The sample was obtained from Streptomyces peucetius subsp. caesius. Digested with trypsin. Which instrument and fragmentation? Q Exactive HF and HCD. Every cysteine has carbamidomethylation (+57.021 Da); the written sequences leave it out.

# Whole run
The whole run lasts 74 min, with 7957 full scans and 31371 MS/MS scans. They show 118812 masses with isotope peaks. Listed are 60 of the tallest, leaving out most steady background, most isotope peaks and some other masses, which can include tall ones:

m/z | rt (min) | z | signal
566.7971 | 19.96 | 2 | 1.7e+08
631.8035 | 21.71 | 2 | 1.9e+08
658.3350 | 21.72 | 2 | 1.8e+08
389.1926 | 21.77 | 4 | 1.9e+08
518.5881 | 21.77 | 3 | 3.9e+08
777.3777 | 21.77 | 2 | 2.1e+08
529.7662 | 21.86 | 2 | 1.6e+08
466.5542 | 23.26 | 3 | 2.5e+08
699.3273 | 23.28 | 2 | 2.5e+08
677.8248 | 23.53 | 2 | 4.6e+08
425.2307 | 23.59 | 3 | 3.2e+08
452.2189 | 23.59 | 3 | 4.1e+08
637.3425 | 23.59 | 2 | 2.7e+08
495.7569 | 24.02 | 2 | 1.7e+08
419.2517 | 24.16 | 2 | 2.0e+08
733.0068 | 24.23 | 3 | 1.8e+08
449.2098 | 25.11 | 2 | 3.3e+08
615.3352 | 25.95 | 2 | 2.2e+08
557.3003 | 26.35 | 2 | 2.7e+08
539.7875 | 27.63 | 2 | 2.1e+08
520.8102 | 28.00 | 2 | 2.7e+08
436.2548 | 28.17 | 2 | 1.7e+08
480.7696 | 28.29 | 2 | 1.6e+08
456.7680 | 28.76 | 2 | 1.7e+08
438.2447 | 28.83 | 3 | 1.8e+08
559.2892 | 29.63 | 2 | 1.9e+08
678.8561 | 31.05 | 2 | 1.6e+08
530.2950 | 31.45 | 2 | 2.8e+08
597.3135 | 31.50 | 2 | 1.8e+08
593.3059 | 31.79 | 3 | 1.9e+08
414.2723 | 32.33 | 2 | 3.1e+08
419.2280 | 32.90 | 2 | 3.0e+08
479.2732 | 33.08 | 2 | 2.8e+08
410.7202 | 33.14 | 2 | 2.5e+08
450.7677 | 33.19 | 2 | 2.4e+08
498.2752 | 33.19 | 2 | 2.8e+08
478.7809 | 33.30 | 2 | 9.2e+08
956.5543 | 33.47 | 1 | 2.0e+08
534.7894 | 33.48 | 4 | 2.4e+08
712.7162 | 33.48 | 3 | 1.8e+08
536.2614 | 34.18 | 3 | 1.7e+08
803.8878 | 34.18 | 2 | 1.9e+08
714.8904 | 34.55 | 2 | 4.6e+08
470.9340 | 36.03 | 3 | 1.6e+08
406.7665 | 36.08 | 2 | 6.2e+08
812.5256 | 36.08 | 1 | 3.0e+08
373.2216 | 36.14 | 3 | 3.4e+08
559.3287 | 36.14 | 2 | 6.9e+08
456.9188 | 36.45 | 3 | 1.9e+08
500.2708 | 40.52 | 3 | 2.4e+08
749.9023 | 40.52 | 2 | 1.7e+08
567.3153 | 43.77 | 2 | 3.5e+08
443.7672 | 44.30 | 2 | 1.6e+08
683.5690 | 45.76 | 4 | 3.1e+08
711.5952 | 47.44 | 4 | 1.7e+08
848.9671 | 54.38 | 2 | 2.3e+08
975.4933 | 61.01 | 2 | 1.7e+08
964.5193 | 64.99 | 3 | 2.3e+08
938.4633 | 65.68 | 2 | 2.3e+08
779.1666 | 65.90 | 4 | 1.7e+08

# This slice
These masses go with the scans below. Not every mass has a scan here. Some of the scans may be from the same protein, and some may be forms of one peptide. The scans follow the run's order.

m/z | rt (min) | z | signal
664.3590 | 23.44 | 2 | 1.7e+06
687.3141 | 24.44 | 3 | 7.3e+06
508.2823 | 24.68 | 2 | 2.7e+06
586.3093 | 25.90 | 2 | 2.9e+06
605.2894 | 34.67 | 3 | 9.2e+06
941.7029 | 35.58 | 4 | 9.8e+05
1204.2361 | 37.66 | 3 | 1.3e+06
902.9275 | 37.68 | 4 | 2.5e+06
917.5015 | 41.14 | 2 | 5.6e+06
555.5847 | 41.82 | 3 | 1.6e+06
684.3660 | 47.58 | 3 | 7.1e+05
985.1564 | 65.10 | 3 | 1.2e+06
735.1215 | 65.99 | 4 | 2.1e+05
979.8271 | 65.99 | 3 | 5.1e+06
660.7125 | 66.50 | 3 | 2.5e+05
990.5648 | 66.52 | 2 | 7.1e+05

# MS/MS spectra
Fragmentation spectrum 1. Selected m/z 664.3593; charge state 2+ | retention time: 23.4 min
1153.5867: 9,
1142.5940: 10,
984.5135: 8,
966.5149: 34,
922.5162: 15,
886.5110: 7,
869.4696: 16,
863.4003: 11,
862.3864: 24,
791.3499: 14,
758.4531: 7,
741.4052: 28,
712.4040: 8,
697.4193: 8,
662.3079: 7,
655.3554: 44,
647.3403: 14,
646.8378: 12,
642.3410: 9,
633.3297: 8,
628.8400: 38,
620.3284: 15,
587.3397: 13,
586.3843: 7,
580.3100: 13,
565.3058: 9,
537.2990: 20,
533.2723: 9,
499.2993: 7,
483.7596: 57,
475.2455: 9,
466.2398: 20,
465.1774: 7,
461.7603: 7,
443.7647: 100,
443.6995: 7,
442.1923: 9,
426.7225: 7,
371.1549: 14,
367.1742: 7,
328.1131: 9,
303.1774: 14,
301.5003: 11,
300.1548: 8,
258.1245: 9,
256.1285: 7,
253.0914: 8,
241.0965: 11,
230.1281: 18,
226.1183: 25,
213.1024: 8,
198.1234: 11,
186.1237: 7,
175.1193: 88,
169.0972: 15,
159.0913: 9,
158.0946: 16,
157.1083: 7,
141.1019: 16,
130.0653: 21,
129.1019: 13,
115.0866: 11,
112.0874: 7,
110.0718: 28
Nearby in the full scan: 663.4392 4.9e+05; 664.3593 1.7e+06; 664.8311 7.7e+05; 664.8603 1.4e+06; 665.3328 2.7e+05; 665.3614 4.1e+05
Matched peaks: 175.1193 -> y1, 586.3843 -> y5, 758.4531 -> y7, 886.5110 -> y9, 443.7647 -> y9++, 580.3100 -> y12++, 628.8400 -> y13++, 169.0972 -> b2, 226.1183 -> b3, 442.1923 -> b5, 1153.5867 -> b13, 157.1083 -> y1-H2O, 158.0946 -> y1-NH3, 984.5135 -> y10-NH3, 1142.5940 -> y12-NH3, 620.3284 -> y13-NH3++, 141.1019 -> a2, 198.1234 -> a3, 655.3554 -> parent-H2O++, 256.1285 -> PGT internal, 371.1549 -> PGTD internal, 112.0874 -> R-NH3 immonium
Candidate sequences: {"APGTDGATAAALRR": "85%", "none of these": "15%"}
Source protein: LLM class flavin-dependent oxidoreductase (OGH68_12825, A0ABY6I935)

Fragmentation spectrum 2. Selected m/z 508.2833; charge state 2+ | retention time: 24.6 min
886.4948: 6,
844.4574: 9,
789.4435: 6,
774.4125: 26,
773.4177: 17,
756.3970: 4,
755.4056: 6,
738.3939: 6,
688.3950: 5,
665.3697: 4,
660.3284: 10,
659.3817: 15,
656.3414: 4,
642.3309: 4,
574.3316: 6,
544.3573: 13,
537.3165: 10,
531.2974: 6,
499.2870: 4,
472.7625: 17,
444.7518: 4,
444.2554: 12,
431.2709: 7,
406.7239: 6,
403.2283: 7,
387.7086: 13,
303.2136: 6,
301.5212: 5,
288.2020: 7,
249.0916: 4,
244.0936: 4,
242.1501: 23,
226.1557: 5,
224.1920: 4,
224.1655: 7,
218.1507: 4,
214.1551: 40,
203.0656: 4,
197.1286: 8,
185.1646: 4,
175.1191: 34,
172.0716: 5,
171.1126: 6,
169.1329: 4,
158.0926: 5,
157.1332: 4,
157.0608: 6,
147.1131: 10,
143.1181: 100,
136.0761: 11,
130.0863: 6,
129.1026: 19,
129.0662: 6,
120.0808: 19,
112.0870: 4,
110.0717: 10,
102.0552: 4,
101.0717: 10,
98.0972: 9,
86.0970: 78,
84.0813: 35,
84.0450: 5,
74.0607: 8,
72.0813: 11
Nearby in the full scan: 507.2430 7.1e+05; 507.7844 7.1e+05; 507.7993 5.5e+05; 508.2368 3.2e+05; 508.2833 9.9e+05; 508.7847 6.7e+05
Matched peaks: 175.1191 -> y1, 303.2136 -> y2, 431.2709 -> y3, 544.3573 -> y4, 659.3817 -> y5, 774.4125 -> y6, 387.7086 -> y6++, 444.2554 -> y7++, 472.7625 -> y8++, 129.0662 -> b2, 242.1501 -> b3, 158.0926 -> y1-NH3, 756.3970 -> y6-H2O, 101.0717 -> a2, 214.1551 -> a3, 143.1181 -> GL-CO internal, 171.1126 -> GL internal, 84.0450 -> Q-NH3 immonium, 84.0813 -> K-NH3 immonium, 86.0970 -> L/I immonium, 112.0870 -> R-NH3 immonium
Candidate sequences: {"AGLDDLQKR": "99%"}
Source protein: LLM class flavin-dependent oxidoreductase (OGH68_12825, A0ABY6I935)

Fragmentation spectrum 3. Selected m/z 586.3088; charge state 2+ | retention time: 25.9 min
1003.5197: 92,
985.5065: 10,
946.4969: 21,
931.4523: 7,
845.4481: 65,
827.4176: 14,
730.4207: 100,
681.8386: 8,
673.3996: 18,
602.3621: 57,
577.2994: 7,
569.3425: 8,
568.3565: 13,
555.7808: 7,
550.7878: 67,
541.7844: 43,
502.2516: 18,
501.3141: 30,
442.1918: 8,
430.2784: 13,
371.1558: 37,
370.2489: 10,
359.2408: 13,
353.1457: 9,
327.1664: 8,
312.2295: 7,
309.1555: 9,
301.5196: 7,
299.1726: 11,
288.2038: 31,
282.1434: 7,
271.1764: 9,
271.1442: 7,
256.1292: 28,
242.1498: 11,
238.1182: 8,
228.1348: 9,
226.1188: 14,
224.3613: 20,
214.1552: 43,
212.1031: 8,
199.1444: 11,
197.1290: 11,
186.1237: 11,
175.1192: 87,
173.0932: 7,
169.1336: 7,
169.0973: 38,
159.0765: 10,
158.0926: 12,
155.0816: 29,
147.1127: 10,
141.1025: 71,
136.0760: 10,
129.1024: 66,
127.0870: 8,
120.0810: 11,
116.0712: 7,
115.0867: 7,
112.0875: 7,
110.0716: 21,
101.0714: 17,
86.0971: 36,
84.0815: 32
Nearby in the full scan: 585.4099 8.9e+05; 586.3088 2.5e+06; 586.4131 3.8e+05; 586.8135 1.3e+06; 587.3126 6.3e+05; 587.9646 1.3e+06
Relative to scan 1, the neutral mass is about 156.10 Da lighter. Shared peaks include that scan's b2, b3, b5 and y1. Shifted by that mass, divided by the ion's charge: that scan's y5 to 430.2784 (y4 here), y7 to 602.3621 (y6 here), y9 to 730.4207 (y8 here), y13++ to 550.7878 (y12++ here).
Matched peaks: 175.1192 -> y1, 288.2038 -> y2, 359.2408 -> y3, 430.2784 -> y4, 501.3141 -> y5, 602.3621 -> y6, 673.3996 -> y7, 730.4207 -> y8, 845.4481 -> y9, 946.4969 -> y10, 1003.5197 -> y11, 550.7878 -> y12++, 169.0973 -> b2, 226.1188 -> b3, 327.1664 -> b4, 442.1918 -> b5, 158.0926 -> y1-NH3, 271.1764 -> y2-NH3, 985.5065 -> y11-H2O, 541.7844 -> y12-H2O++, 309.1555 -> b4-H2O, 141.1025 -> a2, 299.1726 -> a4, 577.2994 -> parent-H2O++, 127.0870 -> PG-CO internal, 155.0816 -> PG internal, 159.0765 -> GT internal, 173.0932 -> AT internal, 238.1182 -> PGT-H2O internal, 256.1292 -> PGT internal, 371.1558 -> PGTD internal, 86.0971 -> L/I immonium, 112.0875 -> R-NH3 immonium
Candidate sequences: {"APGTDGATAAALR": "99%"}
Source protein: LLM class flavin-dependent oxidoreductase (OGH68_12825, A0ABY6I935)

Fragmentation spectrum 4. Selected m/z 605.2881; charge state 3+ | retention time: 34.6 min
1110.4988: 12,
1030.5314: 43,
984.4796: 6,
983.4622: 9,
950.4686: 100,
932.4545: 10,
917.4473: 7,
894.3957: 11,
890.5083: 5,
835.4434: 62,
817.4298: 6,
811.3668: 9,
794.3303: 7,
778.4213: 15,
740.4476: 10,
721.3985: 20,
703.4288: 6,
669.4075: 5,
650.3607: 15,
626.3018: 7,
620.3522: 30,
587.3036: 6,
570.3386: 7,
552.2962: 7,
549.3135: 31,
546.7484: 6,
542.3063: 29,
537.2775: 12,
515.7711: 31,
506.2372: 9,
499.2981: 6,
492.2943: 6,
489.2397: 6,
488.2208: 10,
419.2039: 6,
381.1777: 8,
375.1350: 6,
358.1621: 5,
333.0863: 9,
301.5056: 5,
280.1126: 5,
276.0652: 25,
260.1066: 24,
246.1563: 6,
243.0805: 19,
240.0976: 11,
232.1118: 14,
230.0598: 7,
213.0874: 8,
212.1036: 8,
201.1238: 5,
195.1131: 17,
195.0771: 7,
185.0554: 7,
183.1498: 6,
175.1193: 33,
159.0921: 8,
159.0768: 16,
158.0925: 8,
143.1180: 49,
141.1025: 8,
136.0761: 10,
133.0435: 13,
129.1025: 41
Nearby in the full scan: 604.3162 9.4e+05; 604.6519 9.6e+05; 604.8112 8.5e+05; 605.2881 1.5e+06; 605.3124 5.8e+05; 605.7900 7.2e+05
Matched peaks: 175.1193 -> y1, 246.1563 -> y2, 489.2397 -> y5, 626.3018 -> y6, 811.3668 -> y8, 983.4622 -> y10, 159.0768 -> b2, 932.4545 -> b9, 158.0925 -> y1-NH3, 212.1036 -> b3-H2O
Candidate sequences: {"TGADELMITANAHGGEAR": "90%"}
Source protein: LLM class flavin-dependent oxidoreductase (OGH68_12825, A0ABY6I935)

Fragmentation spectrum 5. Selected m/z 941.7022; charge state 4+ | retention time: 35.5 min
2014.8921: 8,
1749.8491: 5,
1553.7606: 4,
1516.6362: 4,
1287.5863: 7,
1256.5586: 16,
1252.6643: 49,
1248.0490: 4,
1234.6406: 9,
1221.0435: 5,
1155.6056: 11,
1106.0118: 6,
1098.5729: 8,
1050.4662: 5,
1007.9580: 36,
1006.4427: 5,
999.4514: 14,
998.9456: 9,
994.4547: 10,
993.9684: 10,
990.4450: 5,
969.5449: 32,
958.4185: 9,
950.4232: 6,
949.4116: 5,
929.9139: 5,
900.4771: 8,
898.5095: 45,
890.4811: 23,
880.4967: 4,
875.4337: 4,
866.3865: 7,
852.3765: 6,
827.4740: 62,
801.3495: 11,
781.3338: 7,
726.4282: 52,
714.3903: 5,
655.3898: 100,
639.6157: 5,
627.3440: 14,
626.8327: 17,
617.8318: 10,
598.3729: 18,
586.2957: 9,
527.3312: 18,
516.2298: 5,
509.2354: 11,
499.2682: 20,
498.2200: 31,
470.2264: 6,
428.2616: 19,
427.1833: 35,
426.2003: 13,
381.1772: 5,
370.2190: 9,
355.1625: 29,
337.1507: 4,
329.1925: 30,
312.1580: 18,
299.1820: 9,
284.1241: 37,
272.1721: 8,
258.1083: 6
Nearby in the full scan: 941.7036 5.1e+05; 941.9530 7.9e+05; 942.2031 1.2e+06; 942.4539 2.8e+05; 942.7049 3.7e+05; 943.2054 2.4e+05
Matched peaks: 272.1721 -> y2, 329.1925 -> y3, 428.2616 -> y4, 527.3312 -> y5, 598.3729 -> y6, 655.3898 -> y7, 726.4282 -> y8, 827.4740 -> y9, 898.5095 -> y10, 969.5449 -> y11, 1098.5729 -> y12, 1155.6056 -> y13, 1252.6643 -> y14, 626.8327 -> y14++, 1553.7606 -> y17, 1749.8491 -> y19, 875.4337 -> y19++, 299.1820 -> b3, 370.2190 -> b4, 499.2682 -> b5, 586.2957 -> b6, 714.3903 -> b7, 1287.5863 -> b13, 801.3495 -> b16++, 929.9139 -> b18++, 958.4185 -> b19++, 2014.8921 -> b20, 1007.9580 -> b20++, 1106.0118 -> b22++, 1221.0435 -> b24++, 1256.5586 -> b25++, 880.4967 -> y10-H2O, 1234.6406 -> y14-H2O, 617.8318 -> y14-H2O++, 949.4116 -> b19-H2O++, 998.9456 -> b20-H2O++, 999.4514 -> b20-NH3++, 1248.0490 -> b25-NH3++, 258.1083 -> EQ internal, 284.1241 -> DAP internal, 355.1625 -> APGE internal, 426.2003 -> PGEAA internal, 427.1833 -> PVDD internal, 498.2200 -> PVDDA internal
Candidate sequences: {"RAAAESKGESGQDQADEQGVPVDDAPGEAATAGAVVGPR": "99%"}

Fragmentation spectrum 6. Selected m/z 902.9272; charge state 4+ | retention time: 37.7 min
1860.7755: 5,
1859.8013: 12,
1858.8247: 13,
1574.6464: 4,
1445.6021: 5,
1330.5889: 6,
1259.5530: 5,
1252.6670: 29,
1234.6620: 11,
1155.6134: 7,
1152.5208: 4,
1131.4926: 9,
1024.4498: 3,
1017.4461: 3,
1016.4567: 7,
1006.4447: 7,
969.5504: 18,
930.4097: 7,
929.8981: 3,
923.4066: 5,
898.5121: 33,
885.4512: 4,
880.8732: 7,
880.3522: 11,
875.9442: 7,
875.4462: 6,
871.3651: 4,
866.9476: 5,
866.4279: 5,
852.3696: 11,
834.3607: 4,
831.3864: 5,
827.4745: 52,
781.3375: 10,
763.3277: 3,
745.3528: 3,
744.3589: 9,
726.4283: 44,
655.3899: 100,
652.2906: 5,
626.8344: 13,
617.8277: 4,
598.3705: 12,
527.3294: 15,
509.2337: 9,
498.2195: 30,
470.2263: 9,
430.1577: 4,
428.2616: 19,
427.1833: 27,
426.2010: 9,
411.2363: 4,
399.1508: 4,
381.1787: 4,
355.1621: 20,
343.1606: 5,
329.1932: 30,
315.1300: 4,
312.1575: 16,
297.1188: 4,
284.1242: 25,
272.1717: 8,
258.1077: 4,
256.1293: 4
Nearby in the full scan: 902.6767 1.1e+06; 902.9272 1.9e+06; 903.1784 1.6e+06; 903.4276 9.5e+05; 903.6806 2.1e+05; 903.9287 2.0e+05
Matched peaks: 272.1717 -> y2, 329.1932 -> y3, 428.2616 -> y4, 527.3294 -> y5, 598.3705 -> y6, 655.3899 -> y7, 726.4283 -> y8, 827.4745 -> y9, 898.5121 -> y10, 969.5504 -> y11, 1155.6134 -> y13, 1252.6670 -> y14, 626.8344 -> y14++, 875.4462 -> y19++, 343.1606 -> b4, 744.3589 -> b8, 831.3864 -> b9, 1016.4567 -> b11, 1131.4926 -> b12, 1259.5530 -> b13, 1330.5889 -> b14, 1574.6464 -> b16, 1858.8247 -> b19, 929.8981 -> b19++, 411.2363 -> y4-NH3, 1234.6620 -> y14-H2O, 617.8277 -> y14-H2O++, 258.1077 -> EQ internal, 284.1242 -> DAP internal, 312.1575 -> PVD internal, 315.1300 -> DQA internal, 355.1621 -> APGE internal, 399.1508 -> DDAP internal, 426.2010 -> PGEAA internal, 427.1833 -> PVDD internal, 430.1577 -> DQAD internal, 498.2195 -> PVDDA internal, 875.9442 -> y19++ isotope
Candidate sequences: {"AAAESKGESGQDQADEQGVPVDDAPGEAATAGAVVGPR as its M+1 isotope": "90%", "AAAESKGESGQDQADEQ(deam)GVPVDDAPGEAATAGAVVGPR": "5%"}

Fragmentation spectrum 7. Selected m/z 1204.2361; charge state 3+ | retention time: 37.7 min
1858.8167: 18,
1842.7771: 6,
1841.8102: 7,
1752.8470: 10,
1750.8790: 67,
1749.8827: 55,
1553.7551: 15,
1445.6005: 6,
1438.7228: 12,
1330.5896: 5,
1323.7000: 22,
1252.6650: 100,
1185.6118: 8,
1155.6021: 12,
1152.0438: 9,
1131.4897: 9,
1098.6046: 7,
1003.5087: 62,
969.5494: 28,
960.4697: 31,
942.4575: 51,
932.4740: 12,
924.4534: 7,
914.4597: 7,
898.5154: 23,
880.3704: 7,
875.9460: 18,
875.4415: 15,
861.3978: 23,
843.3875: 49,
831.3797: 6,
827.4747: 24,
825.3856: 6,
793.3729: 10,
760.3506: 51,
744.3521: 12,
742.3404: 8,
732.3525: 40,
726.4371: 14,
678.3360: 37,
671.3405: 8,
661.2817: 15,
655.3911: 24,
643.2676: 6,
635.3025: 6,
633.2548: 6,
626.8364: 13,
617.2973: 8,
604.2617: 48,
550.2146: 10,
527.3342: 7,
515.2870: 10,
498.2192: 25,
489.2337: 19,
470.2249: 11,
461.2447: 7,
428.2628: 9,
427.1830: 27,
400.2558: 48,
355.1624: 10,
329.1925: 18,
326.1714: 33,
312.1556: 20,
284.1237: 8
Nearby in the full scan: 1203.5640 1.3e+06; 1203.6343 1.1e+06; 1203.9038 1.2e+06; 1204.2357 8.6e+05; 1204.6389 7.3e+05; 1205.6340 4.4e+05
Matched peaks: 329.1925 -> y3, 428.2628 -> y4, 527.3342 -> y5, 655.3911 -> y7, 726.4371 -> y8, 827.4747 -> y9, 898.5154 -> y10, 969.5494 -> y11, 1098.6046 -> y12, 1155.6021 -> y13, 1252.6650 -> y14, 626.8364 -> y14++, 1323.7000 -> y15, 1438.7228 -> y16, 1553.7551 -> y17, 1749.8827 -> y19, 875.4415 -> y19++, 744.3521 -> b8, 831.3797 -> b9, 1131.4897 -> b12, 1330.5896 -> b14, 1445.6005 -> b15, 880.3704 -> b18++, 1858.8167 -> b19, 284.1237 -> DAP internal, 312.1556 -> PVD internal, 355.1624 -> APGE internal, 427.1830 -> PVDD internal, 498.2192 -> PVDDA internal, 875.9460 -> y19++ isotope, 1750.8790 -> y19 isotope
Candidate sequences: {"AAAESKGESGQDQADEQGVPVDDAPGEAATAGAVVGPR as its M+3 isotope": "99%"}

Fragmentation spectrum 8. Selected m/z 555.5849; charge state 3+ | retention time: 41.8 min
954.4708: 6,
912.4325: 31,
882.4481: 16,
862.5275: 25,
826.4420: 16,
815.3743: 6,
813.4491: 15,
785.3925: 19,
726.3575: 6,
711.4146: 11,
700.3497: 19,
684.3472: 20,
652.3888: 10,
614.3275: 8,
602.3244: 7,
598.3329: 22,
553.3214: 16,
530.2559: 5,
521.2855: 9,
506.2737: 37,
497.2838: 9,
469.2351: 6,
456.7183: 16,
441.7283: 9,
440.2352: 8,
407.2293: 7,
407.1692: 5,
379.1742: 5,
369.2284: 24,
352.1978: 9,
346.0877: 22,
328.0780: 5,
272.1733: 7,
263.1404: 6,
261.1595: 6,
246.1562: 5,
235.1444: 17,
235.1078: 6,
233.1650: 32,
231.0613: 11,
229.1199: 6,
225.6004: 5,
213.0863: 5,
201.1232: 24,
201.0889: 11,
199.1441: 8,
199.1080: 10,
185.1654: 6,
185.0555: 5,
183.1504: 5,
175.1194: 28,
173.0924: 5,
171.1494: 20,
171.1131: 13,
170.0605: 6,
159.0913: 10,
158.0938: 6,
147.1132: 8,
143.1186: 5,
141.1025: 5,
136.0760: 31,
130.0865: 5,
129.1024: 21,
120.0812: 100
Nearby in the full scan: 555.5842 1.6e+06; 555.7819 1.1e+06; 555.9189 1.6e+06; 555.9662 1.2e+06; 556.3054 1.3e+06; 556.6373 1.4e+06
Matched peaks: 175.1194 -> y1, 246.1562 -> y2, 506.2737 -> y4, 700.3497 -> y6, 815.3743 -> y7, 912.4325 -> y8, 456.7183 -> y8++, 530.2559 -> y9++, 261.1595 -> b2, 158.0938 -> y1-NH3, 233.1650 -> a2, 346.0877 -> DDD internal, 407.1692 -> PDGH internal, 120.0812 -> F immonium, 136.0760 -> Y immonium
Candidate sequences: {"FLDDDFPDGHPYAR": "99%"}
Source protein: LLM class flavin-dependent oxidoreductase (OGH68_12825, A0ABY6I935)
Apparently also in the isolation window: WAKGPDALDLTQPPR (3+), giving 272.1733 -> y2, 497.2838 -> y4, 598.3329 -> y5, 711.4146 -> y6, 726.3575 -> b7, 826.4420 -> y7, 954.4708 -> b9

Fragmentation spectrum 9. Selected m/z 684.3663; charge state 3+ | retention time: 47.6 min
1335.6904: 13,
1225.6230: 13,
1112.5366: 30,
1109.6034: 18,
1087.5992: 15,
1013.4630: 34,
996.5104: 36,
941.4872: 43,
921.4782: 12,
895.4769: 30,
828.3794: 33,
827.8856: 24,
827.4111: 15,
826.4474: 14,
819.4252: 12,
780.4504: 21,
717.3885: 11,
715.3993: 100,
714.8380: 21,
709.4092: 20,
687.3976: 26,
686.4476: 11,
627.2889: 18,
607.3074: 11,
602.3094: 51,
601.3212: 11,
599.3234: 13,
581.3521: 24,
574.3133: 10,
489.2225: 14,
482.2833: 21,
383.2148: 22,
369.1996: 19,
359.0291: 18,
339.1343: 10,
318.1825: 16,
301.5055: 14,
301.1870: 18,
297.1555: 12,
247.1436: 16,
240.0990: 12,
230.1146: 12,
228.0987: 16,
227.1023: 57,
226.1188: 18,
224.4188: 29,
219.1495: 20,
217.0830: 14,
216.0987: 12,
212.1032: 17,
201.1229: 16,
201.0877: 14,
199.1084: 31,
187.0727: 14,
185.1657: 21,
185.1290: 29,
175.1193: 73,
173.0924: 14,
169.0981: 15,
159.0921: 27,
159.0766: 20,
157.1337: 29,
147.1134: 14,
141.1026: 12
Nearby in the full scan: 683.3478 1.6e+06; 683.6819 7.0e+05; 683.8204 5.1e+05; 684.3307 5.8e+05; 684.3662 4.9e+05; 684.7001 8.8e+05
Matched peaks: -
Candidate sequences: no reliable match

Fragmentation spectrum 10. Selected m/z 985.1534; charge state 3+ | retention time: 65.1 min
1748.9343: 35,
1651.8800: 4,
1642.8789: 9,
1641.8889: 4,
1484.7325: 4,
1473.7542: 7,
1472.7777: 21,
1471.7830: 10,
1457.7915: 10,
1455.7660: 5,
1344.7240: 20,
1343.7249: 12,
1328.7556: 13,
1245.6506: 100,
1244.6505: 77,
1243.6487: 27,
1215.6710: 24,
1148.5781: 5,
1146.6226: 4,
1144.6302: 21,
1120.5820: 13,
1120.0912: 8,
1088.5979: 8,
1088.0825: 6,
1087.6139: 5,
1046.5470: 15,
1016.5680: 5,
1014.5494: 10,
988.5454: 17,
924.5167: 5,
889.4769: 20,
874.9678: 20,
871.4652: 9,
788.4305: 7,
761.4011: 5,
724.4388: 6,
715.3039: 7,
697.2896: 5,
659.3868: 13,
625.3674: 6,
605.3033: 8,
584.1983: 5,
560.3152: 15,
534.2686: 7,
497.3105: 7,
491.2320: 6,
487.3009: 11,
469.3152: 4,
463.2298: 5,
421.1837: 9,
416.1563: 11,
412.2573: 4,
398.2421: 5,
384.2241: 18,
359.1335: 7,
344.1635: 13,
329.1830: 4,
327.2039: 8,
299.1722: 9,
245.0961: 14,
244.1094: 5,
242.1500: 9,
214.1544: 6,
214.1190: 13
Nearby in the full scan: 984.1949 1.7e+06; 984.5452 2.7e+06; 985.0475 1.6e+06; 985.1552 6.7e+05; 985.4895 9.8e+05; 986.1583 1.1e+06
Matched peaks: 560.3152 -> y6, 659.3868 -> y7, 788.4305 -> y8, 889.4769 -> y9, 988.5454 -> y10, 1087.6139 -> y11, 1144.6302 -> y12, 1215.6710 -> y13, 1328.7556 -> y14, 1457.7915 -> y15, 1651.8800 -> y17, 1748.9343 -> y18, 874.9678 -> y18++, 924.5167 -> y19++, 1046.5470 -> y21++, 1120.0912 -> y22++, 359.1335 -> b3, 416.1563 -> b4, 715.3039 -> b7, 871.4652 -> y9-H2O, 1014.5494 -> y21-CH4SO++, 1088.0825 -> y22-CH4SO++, 697.2896 -> b7-H2O, 242.1500 -> IAG internal, 329.1830 -> AGVT internal, 344.1635 -> PM(ox)V internal, 421.1837 -> PGHE internal, 491.2320 -> FPM(ox)V internal, 534.2686 -> PGHEI internal, 605.3033 -> PGHEIA internal
Candidate sequences: {"DGWGEGIFPM(ox)VPGHEIAGVVTEVGAGVTR": "90%"}
Apparently also in the isolation window: NVLGIQVPMATAVADVAAAR (2+), giving 214.1190 -> b2, 327.2039 -> b3, 384.2241 -> b4, 487.3009 -> y5, 497.3105 -> b5, 625.3674 -> b6, 724.4388 -> b7, 1243.6487 -> y13

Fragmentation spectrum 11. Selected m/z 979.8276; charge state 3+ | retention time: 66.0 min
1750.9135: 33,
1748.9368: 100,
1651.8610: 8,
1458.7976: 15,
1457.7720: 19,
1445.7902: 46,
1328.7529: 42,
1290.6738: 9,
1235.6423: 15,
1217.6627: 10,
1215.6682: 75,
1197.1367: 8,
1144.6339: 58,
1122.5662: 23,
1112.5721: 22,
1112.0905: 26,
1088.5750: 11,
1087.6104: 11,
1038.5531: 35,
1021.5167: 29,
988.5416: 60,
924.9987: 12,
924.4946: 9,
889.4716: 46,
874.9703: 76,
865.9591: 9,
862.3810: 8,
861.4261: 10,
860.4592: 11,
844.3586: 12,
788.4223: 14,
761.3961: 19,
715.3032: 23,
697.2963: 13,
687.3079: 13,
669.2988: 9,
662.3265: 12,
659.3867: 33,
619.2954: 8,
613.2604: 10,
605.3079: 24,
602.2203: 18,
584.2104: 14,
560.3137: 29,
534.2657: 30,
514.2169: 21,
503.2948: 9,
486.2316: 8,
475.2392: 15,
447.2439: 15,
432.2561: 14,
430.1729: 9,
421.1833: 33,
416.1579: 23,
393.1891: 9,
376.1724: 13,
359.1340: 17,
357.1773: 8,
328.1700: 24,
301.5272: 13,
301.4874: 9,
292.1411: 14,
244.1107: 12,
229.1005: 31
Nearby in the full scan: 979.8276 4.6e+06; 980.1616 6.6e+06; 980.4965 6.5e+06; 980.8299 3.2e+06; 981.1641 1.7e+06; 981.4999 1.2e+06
Against scan 10, the neutral mass is about 15.98 Da lighter. Shared peaks include that scan's y11, y12, y13, y14, y15, y17, y18 and y18++. Moved by the same mass, divided by the ion's charge: scan 10's y21++ to 1038.5531, y22++ to 1112.0905.
Matched peaks: 432.2561 -> y4, 503.2948 -> y5, 560.3137 -> y6, 659.3867 -> y7, 788.4223 -> y8, 889.4716 -> y9, 988.5416 -> y10, 1087.6104 -> y11, 1144.6339 -> y12, 1215.6682 -> y13, 1328.7529 -> y14, 1457.7720 -> y15, 1651.8610 -> y17, 1748.9368 -> y18, 874.9703 -> y18++, 924.4946 -> y19++, 1038.5531 -> y21++, 1112.0905 -> y22++, 1197.1367 -> y24++, 359.1340 -> b3, 416.1579 -> b4, 602.2203 -> b6, 715.3032 -> b7, 862.3810 -> b8, 865.9591 -> y18-H2O++, 584.2104 -> b6-H2O, 697.2963 -> b7-H2O, 844.3586 -> b8-H2O, 687.3079 -> a7, 229.1005 -> PM internal, 292.1411 -> PGH internal, 328.1700 -> PMV internal, 357.1773 -> GEGI internal, 421.1833 -> PGHE internal, 430.1729 -> GWGE internal, 475.2392 -> FPMV internal, 534.2657 -> PGHEI internal, 605.3079 -> PGHEIA internal, 924.9987 -> y19++ isotope
Candidate sequences: {"DGWGEGIFPMVPGHEIAGVVTEVGAGVTR": "99%"}
Apparently also in the isolation window: TPDAEPLLTPAEVATMFR (2+), giving 514.2169 -> b5, 1021.5167 -> y9, 1122.5662 -> y10, 1235.6423 -> y11, 1445.7902 -> y13

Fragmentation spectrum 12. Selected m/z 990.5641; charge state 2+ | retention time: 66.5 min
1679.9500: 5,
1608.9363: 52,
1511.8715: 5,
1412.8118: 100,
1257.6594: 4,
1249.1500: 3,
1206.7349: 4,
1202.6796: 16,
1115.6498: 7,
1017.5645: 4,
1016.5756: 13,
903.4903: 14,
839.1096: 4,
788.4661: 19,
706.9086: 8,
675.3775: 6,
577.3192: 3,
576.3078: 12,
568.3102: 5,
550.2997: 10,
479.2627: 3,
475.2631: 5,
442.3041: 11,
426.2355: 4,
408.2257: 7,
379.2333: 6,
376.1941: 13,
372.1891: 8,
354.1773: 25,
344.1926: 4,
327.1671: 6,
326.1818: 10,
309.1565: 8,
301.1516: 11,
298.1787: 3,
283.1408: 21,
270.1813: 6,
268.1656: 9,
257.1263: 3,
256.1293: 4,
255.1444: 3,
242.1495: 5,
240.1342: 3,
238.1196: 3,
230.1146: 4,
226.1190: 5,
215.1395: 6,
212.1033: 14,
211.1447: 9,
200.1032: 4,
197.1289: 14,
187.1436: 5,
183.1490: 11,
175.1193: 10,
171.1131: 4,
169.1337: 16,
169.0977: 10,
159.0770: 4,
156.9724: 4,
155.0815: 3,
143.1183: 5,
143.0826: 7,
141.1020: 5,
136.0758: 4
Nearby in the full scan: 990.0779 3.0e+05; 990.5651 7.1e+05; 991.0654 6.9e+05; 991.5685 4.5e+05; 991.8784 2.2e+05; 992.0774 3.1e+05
Matched peaks: 175.1193 -> y1, 376.1941 -> y4, 475.2631 -> y5, 576.3078 -> y6, 675.3775 -> y7, 788.4661 -> y8, 903.4903 -> y9, 1016.5756 -> y10, 1115.6498 -> y11, 1202.6796 -> y12, 1412.8118 -> y14, 706.9086 -> y14++, 1511.8715 -> y15, 1608.9363 -> y16, 143.0826 -> b2, 200.1032 -> b3, 301.1516 -> b4, 372.1891 -> b5, 568.3102 -> b7, 283.1408 -> b4-H2O, 354.1773 -> b5-H2O, 550.2997 -> b7-H2O, 344.1926 -> a5, 141.1020 -> AP-CO internal, 159.0770 -> GT internal, 169.0977 -> AP internal, 169.1337 -> PV-CO internal, 183.1490 -> PL-CO internal, 197.1289 -> PV internal, 211.1447 -> PL internal, 212.1033 -> AGT-H2O internal, 230.1146 -> AGT internal, 268.1656 -> APV internal, 298.1787 -> PLS internal, 327.1671 -> GTAP internal
Candidate sequences: {"AAGTAPVPLSVLDLVTVGSGR": "99%"}
Source protein: LLM class flavin-dependent oxidoreductase (OGH68_12825, A0ABY6I935)

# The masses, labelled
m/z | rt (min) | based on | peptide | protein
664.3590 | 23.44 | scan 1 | APGTDGATAAALRR | LLM class flavin-dependent oxidoreductase (A0ABY6I935)
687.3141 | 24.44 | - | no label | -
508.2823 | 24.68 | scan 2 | AGLDDLQKR | LLM class flavin-dependent oxidoreductase (A0ABY6I935)
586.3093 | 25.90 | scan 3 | APGTDGATAAALR | LLM class flavin-dependent oxidoreductase (A0ABY6I935)
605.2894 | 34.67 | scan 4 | TGADELMITANAHGGEAR | LLM class flavin-dependent oxidoreductase (A0ABY6I935)
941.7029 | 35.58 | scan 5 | RAAAESKGESGQDQADEQGVPVDDAPGEAATAGAVVGPR | -
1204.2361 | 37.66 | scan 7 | AAAESKGESGQDQADEQGVPVDDAPGEAATAGAVVGPR as its M+3 isotope | -
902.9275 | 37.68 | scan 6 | AAAESKGESGQDQADEQGVPVDDAPGEAATAGAVVGPR as its M+1 isotope | -
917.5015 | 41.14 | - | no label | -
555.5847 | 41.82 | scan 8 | FLDDDFPDGHPYAR | LLM class flavin-dependent oxidoreductase (A0ABY6I935)
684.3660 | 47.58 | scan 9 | no label | -
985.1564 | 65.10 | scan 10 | DGWGEGIFPM(ox)VPGHEIAGVVTEVGAGVTR | -
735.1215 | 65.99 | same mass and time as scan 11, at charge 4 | DGWGEGIFPMVPGHEIAGVVTEVGAGVTR | -
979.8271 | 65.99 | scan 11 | DGWGEGIFPMVPGHEIAGVVTEVGAGVTR | -
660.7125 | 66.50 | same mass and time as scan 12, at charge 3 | AAGTAPVPLSVLDLVTVGSGR | LLM class flavin-dependent oxidoreductase (A0ABY6I935)
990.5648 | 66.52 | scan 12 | AAGTAPVPLSVLDLVTVGSGR | LLM class flavin-dependent oxidoreductase (A0ABY6I935)

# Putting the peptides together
- Scans 1, 2, 3, 4, 8 and 12: 6 peptides of LLM class flavin-dependent oxidoreductase (OGH68_12825, A0ABY6I935). These scans cover residues 16-36, 129-142, 163-176 and 326-352 of its 367 residues.